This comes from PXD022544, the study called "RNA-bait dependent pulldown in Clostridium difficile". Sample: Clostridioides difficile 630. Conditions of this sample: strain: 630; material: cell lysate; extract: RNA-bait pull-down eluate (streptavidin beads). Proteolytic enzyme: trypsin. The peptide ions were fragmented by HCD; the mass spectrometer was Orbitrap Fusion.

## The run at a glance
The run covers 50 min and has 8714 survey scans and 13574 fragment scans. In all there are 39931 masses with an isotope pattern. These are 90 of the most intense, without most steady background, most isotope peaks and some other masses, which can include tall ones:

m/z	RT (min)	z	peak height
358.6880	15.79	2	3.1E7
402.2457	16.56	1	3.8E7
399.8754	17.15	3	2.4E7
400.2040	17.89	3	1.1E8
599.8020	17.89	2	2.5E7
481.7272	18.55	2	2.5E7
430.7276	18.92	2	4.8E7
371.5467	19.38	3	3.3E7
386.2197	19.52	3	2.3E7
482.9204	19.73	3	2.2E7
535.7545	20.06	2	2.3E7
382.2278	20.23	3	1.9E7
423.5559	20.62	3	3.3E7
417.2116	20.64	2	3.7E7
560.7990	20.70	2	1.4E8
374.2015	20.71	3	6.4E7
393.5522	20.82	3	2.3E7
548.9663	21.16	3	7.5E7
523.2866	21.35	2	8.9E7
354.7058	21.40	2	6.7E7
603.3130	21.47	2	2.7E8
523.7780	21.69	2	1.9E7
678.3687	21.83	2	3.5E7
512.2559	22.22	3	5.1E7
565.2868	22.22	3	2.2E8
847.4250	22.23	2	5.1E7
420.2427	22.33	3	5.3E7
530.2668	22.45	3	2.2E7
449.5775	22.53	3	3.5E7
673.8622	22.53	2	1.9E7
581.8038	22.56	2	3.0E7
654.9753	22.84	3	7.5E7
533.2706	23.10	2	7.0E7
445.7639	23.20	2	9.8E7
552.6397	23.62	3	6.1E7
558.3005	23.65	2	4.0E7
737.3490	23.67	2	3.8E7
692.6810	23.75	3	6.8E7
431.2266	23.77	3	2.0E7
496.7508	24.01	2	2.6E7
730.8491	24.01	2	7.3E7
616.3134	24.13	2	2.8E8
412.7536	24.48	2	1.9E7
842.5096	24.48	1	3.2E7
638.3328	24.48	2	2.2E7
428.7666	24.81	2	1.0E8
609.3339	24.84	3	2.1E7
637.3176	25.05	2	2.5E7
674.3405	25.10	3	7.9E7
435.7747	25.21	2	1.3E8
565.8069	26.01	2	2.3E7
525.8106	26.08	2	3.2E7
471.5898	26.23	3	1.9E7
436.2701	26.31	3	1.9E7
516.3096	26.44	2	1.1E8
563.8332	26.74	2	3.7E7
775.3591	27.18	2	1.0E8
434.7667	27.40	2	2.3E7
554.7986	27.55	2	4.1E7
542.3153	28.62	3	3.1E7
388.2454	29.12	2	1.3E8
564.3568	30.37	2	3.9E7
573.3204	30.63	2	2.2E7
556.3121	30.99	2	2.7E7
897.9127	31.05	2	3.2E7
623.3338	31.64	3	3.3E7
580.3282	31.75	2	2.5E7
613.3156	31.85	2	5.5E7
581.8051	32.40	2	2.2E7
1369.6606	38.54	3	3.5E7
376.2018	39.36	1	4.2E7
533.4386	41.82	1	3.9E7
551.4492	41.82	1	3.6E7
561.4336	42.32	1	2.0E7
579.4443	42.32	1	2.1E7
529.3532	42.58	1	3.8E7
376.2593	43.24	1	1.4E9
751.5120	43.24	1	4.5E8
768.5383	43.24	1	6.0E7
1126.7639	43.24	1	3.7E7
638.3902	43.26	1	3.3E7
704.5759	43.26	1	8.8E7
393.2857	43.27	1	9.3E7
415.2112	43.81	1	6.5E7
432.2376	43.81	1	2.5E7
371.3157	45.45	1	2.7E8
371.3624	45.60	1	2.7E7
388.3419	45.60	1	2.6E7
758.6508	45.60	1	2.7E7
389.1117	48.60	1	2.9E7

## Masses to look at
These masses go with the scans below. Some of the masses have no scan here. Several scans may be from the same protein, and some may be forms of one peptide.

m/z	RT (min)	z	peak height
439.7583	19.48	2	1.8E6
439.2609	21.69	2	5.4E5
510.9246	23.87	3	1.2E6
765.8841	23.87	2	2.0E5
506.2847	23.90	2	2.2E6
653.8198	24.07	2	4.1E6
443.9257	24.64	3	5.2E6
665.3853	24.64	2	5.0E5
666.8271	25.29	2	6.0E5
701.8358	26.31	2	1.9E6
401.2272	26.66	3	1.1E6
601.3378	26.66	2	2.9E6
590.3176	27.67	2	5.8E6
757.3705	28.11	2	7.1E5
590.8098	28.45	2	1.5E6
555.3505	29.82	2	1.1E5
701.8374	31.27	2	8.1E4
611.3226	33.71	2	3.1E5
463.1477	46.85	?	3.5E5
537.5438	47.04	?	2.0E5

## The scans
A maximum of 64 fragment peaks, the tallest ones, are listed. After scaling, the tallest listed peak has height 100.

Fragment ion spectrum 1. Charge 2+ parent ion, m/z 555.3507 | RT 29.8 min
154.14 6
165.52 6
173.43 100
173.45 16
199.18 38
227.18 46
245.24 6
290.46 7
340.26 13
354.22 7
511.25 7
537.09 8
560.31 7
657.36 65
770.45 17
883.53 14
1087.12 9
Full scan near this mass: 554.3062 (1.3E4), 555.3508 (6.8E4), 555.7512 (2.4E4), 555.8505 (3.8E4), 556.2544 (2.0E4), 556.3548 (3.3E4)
Fragment ions:
y5 560.31
y6 657.36
y7 770.45
y8 883.53
b2 227.18
b3 340.26
a2 199.18
internal PQGVE 511.25
What it could be:
  ILILPQGVEK: strong, 90%
Source protein: Sugar-phosphate dehydrogenase (CD630_23240, Q185J9)

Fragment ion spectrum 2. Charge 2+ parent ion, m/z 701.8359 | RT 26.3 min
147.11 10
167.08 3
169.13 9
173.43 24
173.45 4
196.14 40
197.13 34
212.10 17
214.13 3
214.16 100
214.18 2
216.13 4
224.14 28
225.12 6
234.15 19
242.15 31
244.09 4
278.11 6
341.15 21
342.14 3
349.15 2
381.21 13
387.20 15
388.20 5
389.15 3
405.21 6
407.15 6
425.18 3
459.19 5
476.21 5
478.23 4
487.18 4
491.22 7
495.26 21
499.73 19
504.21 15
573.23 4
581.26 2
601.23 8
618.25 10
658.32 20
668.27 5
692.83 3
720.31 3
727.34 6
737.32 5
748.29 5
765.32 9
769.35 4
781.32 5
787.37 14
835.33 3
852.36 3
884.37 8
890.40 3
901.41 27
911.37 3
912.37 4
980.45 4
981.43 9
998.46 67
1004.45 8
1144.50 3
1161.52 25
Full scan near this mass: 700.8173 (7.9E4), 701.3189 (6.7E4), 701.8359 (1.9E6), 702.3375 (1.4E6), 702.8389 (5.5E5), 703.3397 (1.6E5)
Fragment ions:
y1 147.11
y2 234.15
y3 381.21
y4 495.26
y5 658.32
y6 787.37
y7 901.41
y8 998.46
y8²⁺ 499.73
y9 1161.52
y9²⁺ 581.26
b2 242.15
b3 405.21
y2-H2O 216.13
y4-NH3 478.23
y6-H2O 769.35
y7-NH3 884.37
y8-H2O 980.45
y8-NH3 981.43
y8-NH3²⁺ 491.22
y9-NH3 1144.50
b2-H2O 224.14
b2-NH3 225.12
b3-H2O 387.20
b6-H2O 727.34
b7-H2O 890.40
b8-H2O 1004.45
a2 214.16
p-H2O²⁺ 692.83
internal PN 212.10
internal NE 244.09
internal YN 278.11
internal PNE 341.15
internal NFS 349.15
internal NEY-H2O 389.15
internal NEY 407.15
internal YNF 425.18
internal YPNE 504.21
internal PNEYN 618.25
internal PNEYNF 765.32
What it could be:
  QIYPNEYNFSK: very strong, 99%
Source protein: Transcription antiterminator, PTS operon regulator, bglG4 (bglG4, Q184X6)

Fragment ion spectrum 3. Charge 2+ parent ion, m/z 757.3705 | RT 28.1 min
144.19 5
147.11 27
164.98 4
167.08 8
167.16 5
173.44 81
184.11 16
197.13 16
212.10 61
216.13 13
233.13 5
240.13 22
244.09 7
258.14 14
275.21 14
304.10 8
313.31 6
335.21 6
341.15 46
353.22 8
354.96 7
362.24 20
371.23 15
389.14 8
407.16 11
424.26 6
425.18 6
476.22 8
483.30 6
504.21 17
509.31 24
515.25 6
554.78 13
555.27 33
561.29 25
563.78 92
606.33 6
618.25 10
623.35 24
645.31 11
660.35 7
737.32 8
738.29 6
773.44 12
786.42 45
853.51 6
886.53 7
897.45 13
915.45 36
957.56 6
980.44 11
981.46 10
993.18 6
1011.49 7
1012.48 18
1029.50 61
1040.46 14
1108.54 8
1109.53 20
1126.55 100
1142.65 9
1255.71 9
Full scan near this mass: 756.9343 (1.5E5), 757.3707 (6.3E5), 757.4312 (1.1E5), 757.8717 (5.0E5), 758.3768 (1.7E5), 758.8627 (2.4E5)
Fragment ions:
y1 147.11
y2 275.21
y3 362.24
y4 509.31
y5 623.35
y6 786.42
y7 915.45
y8 1029.50
y8²⁺ 515.25
y9 1126.55
y9²⁺ 563.78
y10²⁺ 645.31
y5-NH3 606.33
y7-H2O 897.45
y8-H2O 1011.49
y8-NH3 1012.48
y9-H2O 1108.54
y9-NH3 1109.53
y9-H2O²⁺ 554.78
y9-NH3²⁺ 555.27
a2 197.13
internal PN-CO 184.11
internal PN 212.10
internal SK 216.13
internal NE 244.09
internal PNE 341.15
internal NEY-H2O 389.14
internal NEY 407.16
internal YNF 425.18
internal YPNE 504.21
internal PNEYN 618.25
What it could be:
  (pyro)-QIYPNEYNFSKK: very strong, 99%
Source protein: Transcription antiterminator, PTS operon regulator, bglG4 (bglG4, Q184X6)
Probably co-isolated: EKIANAILVGDIEK (2+, m/z 756.94): b2 258.14, b3 371.23, y5 561.29, y7 773.44, b8 853.51, y8 886.53, y9 957.56, y11 1142.65

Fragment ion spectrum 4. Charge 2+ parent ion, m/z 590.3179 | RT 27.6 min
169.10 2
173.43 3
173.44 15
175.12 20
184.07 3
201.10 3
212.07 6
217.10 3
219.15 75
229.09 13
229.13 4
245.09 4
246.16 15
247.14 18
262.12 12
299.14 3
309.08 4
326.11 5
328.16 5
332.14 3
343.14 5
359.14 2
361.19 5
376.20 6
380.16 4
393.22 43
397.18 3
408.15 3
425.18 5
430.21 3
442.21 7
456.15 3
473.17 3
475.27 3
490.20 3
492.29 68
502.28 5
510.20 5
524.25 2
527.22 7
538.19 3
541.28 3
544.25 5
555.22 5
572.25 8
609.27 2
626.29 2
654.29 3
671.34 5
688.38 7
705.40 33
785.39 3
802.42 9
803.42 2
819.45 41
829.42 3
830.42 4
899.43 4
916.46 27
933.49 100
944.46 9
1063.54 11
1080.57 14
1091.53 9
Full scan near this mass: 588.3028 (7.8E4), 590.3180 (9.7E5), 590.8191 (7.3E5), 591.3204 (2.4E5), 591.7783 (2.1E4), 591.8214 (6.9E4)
Fragment ions:
y1 175.12
y2 246.16
y3 393.22
y4 492.29
y6 705.40
y7 819.45
y8 933.49
y9 1080.57
b2 247.14
b3 361.19
y3-NH3 376.20
y4-NH3 475.27
y6-NH3 688.38
y7-NH3 802.42
y9-NH3 1063.54
b5-NH3 572.25
b8-H2O 916.46
a2 219.15
internal NN-CO 201.10
internal NN 229.09
internal FN 262.12
internal NNV 328.16
internal NNN 343.14
internal NNNV 442.21
What it could be:
  VFNNNVVFAR: very strong, 99%
Source protein: Transcription antiterminator, PTS operon regulator, bglG4 (bglG4, Q184X6)

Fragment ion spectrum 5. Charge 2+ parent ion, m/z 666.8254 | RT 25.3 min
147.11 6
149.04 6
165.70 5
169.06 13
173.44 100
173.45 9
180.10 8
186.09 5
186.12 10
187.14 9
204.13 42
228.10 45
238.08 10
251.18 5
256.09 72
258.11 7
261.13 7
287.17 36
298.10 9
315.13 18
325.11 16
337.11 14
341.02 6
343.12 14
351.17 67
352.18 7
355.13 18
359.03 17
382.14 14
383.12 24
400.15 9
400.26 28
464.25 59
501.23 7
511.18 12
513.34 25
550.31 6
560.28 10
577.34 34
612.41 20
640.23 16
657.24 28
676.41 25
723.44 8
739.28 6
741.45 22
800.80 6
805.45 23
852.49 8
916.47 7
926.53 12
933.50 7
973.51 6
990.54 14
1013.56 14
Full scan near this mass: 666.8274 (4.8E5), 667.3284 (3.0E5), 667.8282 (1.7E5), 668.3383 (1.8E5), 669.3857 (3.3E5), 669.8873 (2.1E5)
Fragment ions:
y1 147.11
y2 204.13
y3 351.17
y4 464.25
y5 577.34
y6 676.41
y7 805.45
y8 933.50
y9 990.54
b2 256.09
b3 343.12
b4 400.15
b6 657.24
y2-H2O 186.12
y3-CH4SO 287.17
y4-CH4SO 400.26
y5-CH4SO 513.34
y6-CH4SO 612.41
y7-CH4SO 741.45
y8-NH3 916.47
y9-CH4SO 926.53
y9-NH3 973.51
y10-CH4SO 1013.56
b2-H2O 238.08
b3-H2O 325.11
b4-H2O 382.14
b4-NH3 383.12
b5-NH3 511.18
b6-NH3 640.23
b7-NH3 739.28
a2 228.10
a3 315.13
internal GQ 186.09
internal QE 258.11
internal LM(ox) 261.13
What it could be:
  (+26)-DNSGQEVILM(ox)GK: strong, 85%
Source protein: Transcription antiterminator, PTS operon regulator, bglG4 (bglG4, Q184X6)

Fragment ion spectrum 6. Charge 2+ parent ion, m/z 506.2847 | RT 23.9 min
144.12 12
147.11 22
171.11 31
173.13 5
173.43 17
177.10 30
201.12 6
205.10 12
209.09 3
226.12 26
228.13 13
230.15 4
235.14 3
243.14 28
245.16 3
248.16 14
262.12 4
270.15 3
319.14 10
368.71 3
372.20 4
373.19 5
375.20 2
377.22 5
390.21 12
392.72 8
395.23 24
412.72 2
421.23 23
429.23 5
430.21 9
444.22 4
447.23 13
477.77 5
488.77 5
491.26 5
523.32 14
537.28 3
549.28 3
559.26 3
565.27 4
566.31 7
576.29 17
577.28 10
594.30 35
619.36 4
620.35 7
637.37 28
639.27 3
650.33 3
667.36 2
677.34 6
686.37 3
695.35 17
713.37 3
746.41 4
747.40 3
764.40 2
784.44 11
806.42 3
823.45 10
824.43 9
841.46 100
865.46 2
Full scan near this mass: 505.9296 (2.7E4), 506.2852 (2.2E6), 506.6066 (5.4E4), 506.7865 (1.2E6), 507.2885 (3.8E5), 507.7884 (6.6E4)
Fragment ions:
y1 147.11
y2 248.16
y3 395.23
y4 523.32
y5 637.37
y6 784.44
y6²⁺ 392.72
y7 841.46
y7²⁺ 421.23
y8²⁺ 477.77
b2 171.11
b3 228.13
b4 375.20
b8 865.46
y2-H2O 230.15
y3-H2O 377.22
y5-H2O 619.36
y5-NH3 620.35
y7-H2O 823.45
y7-NH3 824.43
y7-NH3²⁺ 412.72
internal GF-CO 177.10
internal GF 205.10
internal NK 243.14
internal FN 262.12
internal GFN 319.14
internal FNK 390.21
internal GFNK 447.23
internal NKFT 491.26
What it could be:
  GIGFNKFTK: very strong, 99%
Source protein: Transcription antiterminator, PTS operon regulator, bglG4 (bglG4, Q184X6)

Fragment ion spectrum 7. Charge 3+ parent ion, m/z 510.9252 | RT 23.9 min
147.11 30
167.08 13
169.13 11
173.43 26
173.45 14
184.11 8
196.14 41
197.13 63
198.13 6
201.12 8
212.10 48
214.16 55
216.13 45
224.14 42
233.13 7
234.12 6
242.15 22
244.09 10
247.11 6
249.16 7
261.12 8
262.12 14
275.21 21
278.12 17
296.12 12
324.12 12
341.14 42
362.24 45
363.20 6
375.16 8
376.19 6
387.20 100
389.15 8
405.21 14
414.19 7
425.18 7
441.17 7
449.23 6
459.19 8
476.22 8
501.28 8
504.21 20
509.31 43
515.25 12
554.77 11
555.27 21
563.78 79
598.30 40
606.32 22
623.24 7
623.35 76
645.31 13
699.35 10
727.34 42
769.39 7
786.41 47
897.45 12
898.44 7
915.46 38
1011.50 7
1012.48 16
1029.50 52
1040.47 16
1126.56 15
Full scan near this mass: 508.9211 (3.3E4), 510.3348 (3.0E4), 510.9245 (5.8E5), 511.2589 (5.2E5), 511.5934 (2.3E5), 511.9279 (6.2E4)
Compared with scan 3, the neutral mass is about 17.03 Da heavier. The peaks in common include scan 3's y5, y6, y7, y8, y8²⁺, y9, y9²⁺ and y10²⁺.
Fragment ions:
y1 147.11
y2 275.21
y3 362.24
y4 509.31
y5 623.35
y6 786.41
y7 915.46
y8 1029.50
y8²⁺ 515.25
y9 1126.56
y9²⁺ 563.78
y9³⁺ 376.19
y10²⁺ 645.31
b2 242.15
b3 405.21
y5-NH3 606.32
y6-NH3 769.39
y7-H2O 897.45
y7-NH3 898.44
y7-H2O²⁺ 449.23
y8-H2O 1011.50
y8-NH3 1012.48
y9-H2O²⁺ 554.77
y9-NH3²⁺ 555.27
b2-H2O 224.14
b3-H2O 387.20
b5-H2O 598.30
b6-H2O 727.34
a2 214.16
internal PN-CO 184.11
internal PN 212.10
internal SK 216.13
internal YP-CO 233.13
internal NF-CO 234.12
internal NE 244.09
internal YP 261.12
internal NF 262.12
internal YN 278.12
internal PNE 341.14
internal FSK 363.20
internal YPN 375.16
internal YNF 425.18
What it could be:
  QIYPNEYNFSKK: very strong, 99%
Source protein: Transcription antiterminator, PTS operon regulator, bglG4 (bglG4, Q184X6)

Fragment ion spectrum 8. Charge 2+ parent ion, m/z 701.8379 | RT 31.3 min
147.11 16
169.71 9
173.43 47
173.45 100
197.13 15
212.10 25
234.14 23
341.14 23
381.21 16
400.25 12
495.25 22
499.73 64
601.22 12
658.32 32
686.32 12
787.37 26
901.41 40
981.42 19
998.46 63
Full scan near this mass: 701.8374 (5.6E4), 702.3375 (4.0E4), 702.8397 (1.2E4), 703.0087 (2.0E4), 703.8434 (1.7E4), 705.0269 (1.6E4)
Same precursor as scan 2, but 5 min later. Shared peaks include scan 2's y2, y3, y4, y5, y6, y7, y8 and y8²⁺.
Fragment ions:
y1 147.11
y2 234.14
y3 381.21
y4 495.25
y5 658.32
y6 787.37
y7 901.41
y8 998.46
y8²⁺ 499.73
y8-NH3 981.42
internal PN 212.10
internal PNE 341.14
What it could be:
  QIYPNEYNFSK: very strong, 99%
Source protein: Transcription antiterminator, PTS operon regulator, bglG4 (bglG4, Q184X6)

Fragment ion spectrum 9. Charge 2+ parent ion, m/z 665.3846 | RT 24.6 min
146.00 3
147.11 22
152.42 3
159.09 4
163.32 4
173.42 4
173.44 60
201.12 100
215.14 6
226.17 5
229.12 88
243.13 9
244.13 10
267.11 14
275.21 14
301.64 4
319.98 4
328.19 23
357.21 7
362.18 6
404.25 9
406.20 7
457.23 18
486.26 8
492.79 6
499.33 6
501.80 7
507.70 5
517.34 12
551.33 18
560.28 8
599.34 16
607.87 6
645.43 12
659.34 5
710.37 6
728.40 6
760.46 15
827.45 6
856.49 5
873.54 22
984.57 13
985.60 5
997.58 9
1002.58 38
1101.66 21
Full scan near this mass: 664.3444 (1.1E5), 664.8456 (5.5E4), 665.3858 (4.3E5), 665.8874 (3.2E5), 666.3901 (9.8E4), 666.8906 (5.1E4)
Fragment ions:
y1 147.11
y2 275.21
y3 404.25
y4 517.34
y5 645.43
y6 760.46
y7 873.54
y8 1002.58
y8²⁺ 501.80
y9 1101.66
y9²⁺ 551.33
y10²⁺ 607.87
b2 229.12
b3 328.19
b4 457.23
y4-H2O 499.33
y8-H2O 984.57
y8-H2O²⁺ 492.79
a2 201.12
internal EI-CO 215.14
internal EI 243.13
internal DK 244.13
internal IDK 357.21
internal EIDK 486.26
What it could be:
  DLVEIDKIEKK: very strong, 99%
Source protein: Transcription antiterminator, PTS operon regulator, bglG4 (bglG4, Q184X6)

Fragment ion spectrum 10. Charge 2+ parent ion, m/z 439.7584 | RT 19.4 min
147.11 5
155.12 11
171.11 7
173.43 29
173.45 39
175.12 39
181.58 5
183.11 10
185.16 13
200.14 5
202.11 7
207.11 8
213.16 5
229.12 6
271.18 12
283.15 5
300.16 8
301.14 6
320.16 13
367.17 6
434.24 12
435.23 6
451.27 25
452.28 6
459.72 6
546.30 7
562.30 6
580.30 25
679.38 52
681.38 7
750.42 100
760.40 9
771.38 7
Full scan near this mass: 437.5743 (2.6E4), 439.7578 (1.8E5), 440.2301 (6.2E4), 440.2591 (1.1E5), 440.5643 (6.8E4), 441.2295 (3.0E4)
Fragment ions:
y1 175.12
y3 451.27
y4 580.30
y5 679.38
y6 750.42
b2 200.14
y2-NH3 271.18
y3-NH3 434.24
y4-H2O 562.30
b2-NH3 183.11
internal AV 171.11
internal VE 229.12
internal AVE 300.16
What it could be:
  KAVEYLR: very strong, 99%
Source protein: Transcription antiterminator, PTS operon regulator, bglG4 (bglG4, Q184X6)

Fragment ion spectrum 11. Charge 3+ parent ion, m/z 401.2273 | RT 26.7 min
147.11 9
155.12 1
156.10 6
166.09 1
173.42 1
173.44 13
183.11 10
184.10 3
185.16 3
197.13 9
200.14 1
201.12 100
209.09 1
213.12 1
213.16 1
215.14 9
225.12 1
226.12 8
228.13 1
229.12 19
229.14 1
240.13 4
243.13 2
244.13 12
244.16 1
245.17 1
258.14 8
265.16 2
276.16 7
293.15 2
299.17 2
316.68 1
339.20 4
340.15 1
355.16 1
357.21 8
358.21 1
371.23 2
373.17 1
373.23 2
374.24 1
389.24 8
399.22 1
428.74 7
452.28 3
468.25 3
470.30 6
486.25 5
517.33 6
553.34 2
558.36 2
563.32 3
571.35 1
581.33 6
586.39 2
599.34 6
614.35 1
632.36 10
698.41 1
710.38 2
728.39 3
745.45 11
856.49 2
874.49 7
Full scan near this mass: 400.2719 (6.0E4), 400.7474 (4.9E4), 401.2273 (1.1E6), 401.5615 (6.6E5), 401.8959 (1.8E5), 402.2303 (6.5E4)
Against scan 9, this peptide measures about 128.09 Da lighter. Shared peaks include scan 9's b2 and y1. Shifted by that mass: scan 9's y3 to 276.16 (y2 here), y4 to 389.24 (y3 here), y5 to 517.33 (y4 here), y6 to 632.36 (y5 here), y7 to 745.45 (y6 here).
Fragment ions:
y1 147.11
y2 276.16
y3 389.24
y4 517.33
y5 632.36
y5²⁺ 316.68
y6 745.45
y6²⁺ 373.23
y7 874.49
b2 229.12
y2-H2O 258.14
y3-H2O 371.23
y5-H2O 614.35
y7-H2O²⁺ 428.74
a2 201.12
internal LV-CO 185.16
internal LV 213.16
internal EI-CO 215.14
internal EI-H2O 225.12
internal EI 243.13
internal DK 244.13
internal IDK 357.21
internal IDKI 470.30
internal EIDK 486.25
What it could be:
  DLVEIDKIEK: very strong, 99%
Source protein: Transcription antiterminator, PTS operon regulator, bglG4 (bglG4, Q184X6)

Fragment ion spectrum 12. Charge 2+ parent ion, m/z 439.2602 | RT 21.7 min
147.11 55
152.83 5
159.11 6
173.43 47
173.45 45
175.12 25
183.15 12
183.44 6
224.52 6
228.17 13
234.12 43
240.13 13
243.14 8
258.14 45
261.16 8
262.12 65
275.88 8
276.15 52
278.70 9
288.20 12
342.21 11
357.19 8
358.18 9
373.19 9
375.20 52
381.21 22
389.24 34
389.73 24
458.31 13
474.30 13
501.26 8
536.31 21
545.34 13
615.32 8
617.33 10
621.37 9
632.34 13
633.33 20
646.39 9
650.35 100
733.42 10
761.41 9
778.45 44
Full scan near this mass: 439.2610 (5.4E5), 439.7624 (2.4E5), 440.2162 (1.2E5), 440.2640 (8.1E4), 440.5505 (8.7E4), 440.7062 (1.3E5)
Fragment ions:
y1 147.11
y2 276.15
y3 389.24
y4 536.31
y5 650.35
y6 778.45
y6²⁺ 389.73
b2 228.17
b3 342.21
y2-H2O 258.14
y5-H2O 632.34
y5-NH3 633.33
y6-NH3 761.41
y6-NH3²⁺ 381.21
internal NF-CO 234.12
internal FL 261.16
internal NF 262.12
internal NFL 375.20
What it could be:
  VKNFLEK: very strong, 99%
Source protein: Transcription antiterminator, PTS operon regulator, bglG4 (bglG4, Q184X6)

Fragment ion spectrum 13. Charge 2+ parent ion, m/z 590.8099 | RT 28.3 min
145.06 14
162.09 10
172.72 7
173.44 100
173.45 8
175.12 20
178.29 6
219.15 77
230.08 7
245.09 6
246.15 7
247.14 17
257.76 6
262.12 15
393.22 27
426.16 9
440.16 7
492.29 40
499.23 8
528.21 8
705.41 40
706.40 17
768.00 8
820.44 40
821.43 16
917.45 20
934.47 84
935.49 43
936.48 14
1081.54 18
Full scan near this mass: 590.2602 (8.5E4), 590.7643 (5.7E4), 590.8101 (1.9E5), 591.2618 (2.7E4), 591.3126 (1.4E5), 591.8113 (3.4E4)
Against scan 4, this peptide measures about 0.98 Da heavier. Recurring here: scan 4's b2, y1, y2, y3, y4 and y6. Shifted by that mass: that scan's y7 to 820.44, y8 to 934.47, y9 to 1081.54.
Fragment ions:
y1 175.12
y2 246.15
y3 393.22
y4 492.29
y6 705.41
y7 820.44
y8 934.47
y9 1081.54
b2 247.14
b8-H2O 917.45
a2 219.15
internal NN(deam) 230.08
internal FN 262.12
What it could be:
  VFNN(deam)NVVFAR: strong, 90%
  VFNNN(deam)VVFAR: very weak, 5%
Localization is not certain.
Source protein: Transcription antiterminator, PTS operon regulator, bglG4 (bglG4, Q184X6)

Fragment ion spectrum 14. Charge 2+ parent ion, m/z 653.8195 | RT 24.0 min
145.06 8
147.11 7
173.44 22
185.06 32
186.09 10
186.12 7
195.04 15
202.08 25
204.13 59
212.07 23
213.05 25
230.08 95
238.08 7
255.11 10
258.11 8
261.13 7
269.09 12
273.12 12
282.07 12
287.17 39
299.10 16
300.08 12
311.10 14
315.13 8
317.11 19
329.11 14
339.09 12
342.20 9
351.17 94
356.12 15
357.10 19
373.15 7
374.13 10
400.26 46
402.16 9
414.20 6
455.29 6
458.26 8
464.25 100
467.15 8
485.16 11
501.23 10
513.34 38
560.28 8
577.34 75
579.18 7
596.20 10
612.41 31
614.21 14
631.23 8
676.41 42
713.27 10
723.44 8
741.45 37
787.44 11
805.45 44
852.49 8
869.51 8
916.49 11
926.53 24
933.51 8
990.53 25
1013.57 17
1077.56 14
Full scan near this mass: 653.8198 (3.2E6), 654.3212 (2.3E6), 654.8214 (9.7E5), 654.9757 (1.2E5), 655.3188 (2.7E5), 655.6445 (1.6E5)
Relative to scan 5, the neutral mass is about 26.01 Da lighter. Recurring here: scan 5's y2, y3, y4, y5, y6, y7, y8 and y9. Shifted by that mass: scan 5's b2 to 230.08, b3 to 317.11, b4 to 374.13, b6 to 631.23.
Fragment ions:
y1 147.11
y2 204.13
y3 351.17
y4 464.25
y5 577.34
y6 676.41
y7 805.45
y8 933.51
y9 990.53
y10 1077.56
b2 230.08
b3 317.11
b4 374.13
b6 631.23
y2-H2O 186.12
y3-CH4SO 287.17
y4-CH4SO 400.26
y5-CH4SO 513.34
y6-CH4SO 612.41
y7-CH4SO 741.45
y7-H2O 787.44
y8-CH4SO 869.51
y8-NH3 916.49
y8-H2O²⁺ 458.26
y9-CH4SO 926.53
y10-CH4SO 1013.57
b2-H2O 212.07
b2-NH3 213.05
b3-H2O 299.10
b3-NH3 300.08
b4-H2O 356.12
b4-NH3 357.10
b5-NH3 485.16
b6-NH3 614.21
b7-NH3 713.27
a2 202.08
internal SG 145.06
internal GQ 186.09
internal SGQ-H2O 255.11
internal QE 258.11
internal LM(ox) 261.13
internal SGQ 273.12
internal GQE 315.13
internal EVI 342.20
internal SGQE 402.16
internal GQEV 414.20
internal EVIL 455.29
What it could be:
  DNSGQEVILM(ox)GK: very strong, 99%
Source protein: Transcription antiterminator, PTS operon regulator, bglG4 (bglG4, Q184X6)

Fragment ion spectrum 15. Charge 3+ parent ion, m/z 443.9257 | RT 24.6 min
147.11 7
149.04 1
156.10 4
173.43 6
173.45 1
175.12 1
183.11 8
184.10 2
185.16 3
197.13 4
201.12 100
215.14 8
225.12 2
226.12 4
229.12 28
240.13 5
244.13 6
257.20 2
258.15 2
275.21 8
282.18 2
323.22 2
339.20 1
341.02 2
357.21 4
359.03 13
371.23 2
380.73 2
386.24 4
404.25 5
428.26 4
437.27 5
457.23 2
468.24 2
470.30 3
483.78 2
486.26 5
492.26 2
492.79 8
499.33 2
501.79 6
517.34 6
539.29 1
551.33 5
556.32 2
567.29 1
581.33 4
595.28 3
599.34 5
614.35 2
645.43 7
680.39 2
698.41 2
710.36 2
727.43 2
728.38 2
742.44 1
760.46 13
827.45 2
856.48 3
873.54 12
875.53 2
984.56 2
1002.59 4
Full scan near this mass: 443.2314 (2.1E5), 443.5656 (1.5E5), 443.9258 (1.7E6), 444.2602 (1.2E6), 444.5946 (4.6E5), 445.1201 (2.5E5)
The same neutral mass as scan 9, in a different charge state and at about the same time. Shared peaks include that scan's y3, y4, y5, y6, y7, y8, y8²⁺ and y9²⁺.
Fragment ions:
y1 147.11
y2 275.21
y3 404.25
y4 517.34
y5 645.43
y5²⁺ 323.22
y6 760.46
y6²⁺ 380.73
y7 873.54
y7²⁺ 437.27
y8 1002.59
y8²⁺ 501.79
y9²⁺ 551.33
b2 229.12
b4 457.23
y2-H2O 257.20
y3-H2O 386.24
y4-H2O 499.33
y6-H2O 742.44
y7-H2O²⁺ 428.26
y8-H2O²⁺ 492.79
a2 201.12
internal EK-H2O 240.13
internal DK 244.13
internal EK 258.15
internal IDK 357.21
internal KIE 371.23
internal EIDK 486.26
What it could be:
  DLVEIDKIEKK: very strong, 99%
Source protein: Transcription antiterminator, PTS operon regulator, bglG4 (bglG4, Q184X6)

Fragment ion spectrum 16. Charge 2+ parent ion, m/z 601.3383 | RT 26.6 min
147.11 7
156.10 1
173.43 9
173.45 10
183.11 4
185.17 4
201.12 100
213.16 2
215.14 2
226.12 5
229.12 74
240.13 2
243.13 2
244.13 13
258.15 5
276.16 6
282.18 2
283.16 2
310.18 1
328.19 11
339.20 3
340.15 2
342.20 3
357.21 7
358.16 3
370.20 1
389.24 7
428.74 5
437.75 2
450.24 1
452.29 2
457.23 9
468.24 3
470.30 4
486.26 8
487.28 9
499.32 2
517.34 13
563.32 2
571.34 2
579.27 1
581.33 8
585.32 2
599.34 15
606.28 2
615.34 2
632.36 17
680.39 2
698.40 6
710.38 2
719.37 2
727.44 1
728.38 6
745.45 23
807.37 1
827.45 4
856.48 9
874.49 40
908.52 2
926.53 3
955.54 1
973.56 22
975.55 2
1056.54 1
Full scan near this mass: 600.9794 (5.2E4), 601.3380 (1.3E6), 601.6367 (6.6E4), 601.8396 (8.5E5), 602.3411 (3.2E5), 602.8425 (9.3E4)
Same neutral mass as scan 11, in a different charge state and at about the same time. Recurring here: that scan's b2, y1, y2, y3, y4, y5, y6 and y7.
Fragment ions:
y1 147.11
y2 276.16
y3 389.24
y4 517.34
y5 632.36
y6 745.45
y7 874.49
y7²⁺ 437.75
y8 973.56
y8²⁺ 487.28
b2 229.12
b3 328.19
b4 457.23
b8 926.53
y2-H2O 258.15
y4-H2O 499.32
y6-H2O 727.44
y7-H2O 856.48
y7-H2O²⁺ 428.74
y8-H2O 955.54
b3-H2O 310.18
b8-H2O 908.52
a2 201.12
internal LV-CO 185.17
internal LV 213.16
internal EI-CO 215.14
internal EI 243.13
internal DK 244.13
internal EID-H2O 340.15
internal LVE 342.20
internal IDK 357.21
internal EID 358.16
internal EIDK 486.26
What it could be:
  DLVEIDKIEK: very strong, 99%
Source protein: Transcription antiterminator, PTS operon regulator, bglG4 (bglG4, Q184X6)

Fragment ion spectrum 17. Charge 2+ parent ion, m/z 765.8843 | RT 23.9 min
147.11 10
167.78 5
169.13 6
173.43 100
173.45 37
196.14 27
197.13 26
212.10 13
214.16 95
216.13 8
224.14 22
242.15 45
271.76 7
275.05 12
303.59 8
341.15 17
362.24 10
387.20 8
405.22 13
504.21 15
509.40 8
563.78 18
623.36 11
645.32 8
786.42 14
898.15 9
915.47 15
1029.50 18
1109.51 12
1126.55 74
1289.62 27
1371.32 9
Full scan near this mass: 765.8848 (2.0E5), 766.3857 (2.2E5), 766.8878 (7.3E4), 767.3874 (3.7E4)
Same neutral mass as scan 7, in a different charge state and at about the same time. The peaks in common include scan 7's y3, y5, y6, y7, y8, y9, y9²⁺ and y10²⁺.
Fragment ions:
y1 147.11
y3 362.24
y5 623.36
y6 786.42
y7 915.47
y8 1029.50
y9 1126.55
y9²⁺ 563.78
y10 1289.62
y10²⁺ 645.32
b2 242.15
b3 405.22
b2-H2O 224.14
b3-H2O 387.20
a2 214.16
internal PN 212.10
internal SK 216.13
internal PNE 341.15
internal YPNE 504.21
What it could be:
  QIYPNEYNFSKK: very strong, 99%
Source protein: Transcription antiterminator, PTS operon regulator, bglG4 (bglG4, Q184X6)

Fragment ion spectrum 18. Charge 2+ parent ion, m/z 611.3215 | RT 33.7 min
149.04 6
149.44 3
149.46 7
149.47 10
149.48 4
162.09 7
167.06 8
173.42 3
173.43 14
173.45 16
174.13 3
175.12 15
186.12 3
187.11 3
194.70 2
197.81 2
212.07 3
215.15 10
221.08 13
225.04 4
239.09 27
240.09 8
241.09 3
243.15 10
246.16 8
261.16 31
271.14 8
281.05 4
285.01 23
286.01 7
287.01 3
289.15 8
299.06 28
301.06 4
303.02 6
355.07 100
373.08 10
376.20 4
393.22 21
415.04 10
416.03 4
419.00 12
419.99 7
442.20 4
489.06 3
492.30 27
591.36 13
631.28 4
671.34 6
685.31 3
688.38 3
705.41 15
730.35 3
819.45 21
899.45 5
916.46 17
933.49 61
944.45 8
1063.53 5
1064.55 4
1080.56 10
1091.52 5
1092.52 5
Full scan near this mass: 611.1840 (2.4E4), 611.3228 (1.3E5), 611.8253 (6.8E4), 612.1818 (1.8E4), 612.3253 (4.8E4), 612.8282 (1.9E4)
Relative to scan 4, the neutral mass is about 42.01 Da heavier. Recurring here: scan 4's y1, y2, y3, y4, y6, y7, y8 and y9. Moved by the same mass: that scan's b2 to 289.15.
Fragment ions:
y1 175.12
y2 246.16
y3 393.22
y4 492.30
y5 591.36
y6 705.41
y7 819.45
y8 933.49
y9 1080.56
b2 289.15
b5 631.28
b6 730.35
y3-NH3 376.20
y6-NH3 688.38
y8-NH3 916.46
y9-NH3 1063.53
b2-H2O 271.14
a2 261.16
internal NNNV 442.20
What it could be:
  (ac)-VFNNNVVFAR: strong, 85%
Source protein: Transcription antiterminator, PTS operon regulator, bglG4 (bglG4, Q184X6)

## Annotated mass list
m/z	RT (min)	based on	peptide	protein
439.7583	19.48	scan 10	KAVEYLR	bglG4
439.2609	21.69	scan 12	VKNFLEK	bglG4
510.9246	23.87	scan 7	QIYPNEYNFSKK	bglG4
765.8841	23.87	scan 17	QIYPNEYNFSKK	bglG4
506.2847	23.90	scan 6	GIGFNKFTK	bglG4
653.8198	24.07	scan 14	DNSGQEVILM(ox)GK	bglG4
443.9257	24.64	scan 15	DLVEIDKIEKK	bglG4
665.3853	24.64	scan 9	DLVEIDKIEKK	bglG4
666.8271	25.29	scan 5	(+26)-DNSGQEVILM(ox)GK	bglG4
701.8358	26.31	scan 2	QIYPNEYNFSK	bglG4
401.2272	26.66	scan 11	DLVEIDKIEK	bglG4
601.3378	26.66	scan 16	DLVEIDKIEK	bglG4
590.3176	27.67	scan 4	VFNNNVVFAR	bglG4
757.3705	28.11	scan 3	(pyro)-QIYPNEYNFSKK	bglG4
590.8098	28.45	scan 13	VFNN(deam)NVVFAR (site uncertain)	bglG4
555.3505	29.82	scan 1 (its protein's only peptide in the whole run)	ILILPQGVEK	Sugar-phosphate dehydrogenase (Q185J9) (rests on one peptide)
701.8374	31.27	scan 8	QIYPNEYNFSK	bglG4
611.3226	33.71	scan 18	(ac)-VFNNNVVFAR	bglG4
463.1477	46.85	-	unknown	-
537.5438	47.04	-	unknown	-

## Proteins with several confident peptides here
- Scans 2, 3, 4, 5, 6, 7, 8, 9, 10, 11, 12, 13, 14, 15, 16, 17 and 18: 9 peptides of Transcription antiterminator, PTS operon regulator, bglG4 (bglG4, Q184X6). These scans cover residues 6-47, 124-141 and 246-252 of its 277 residues.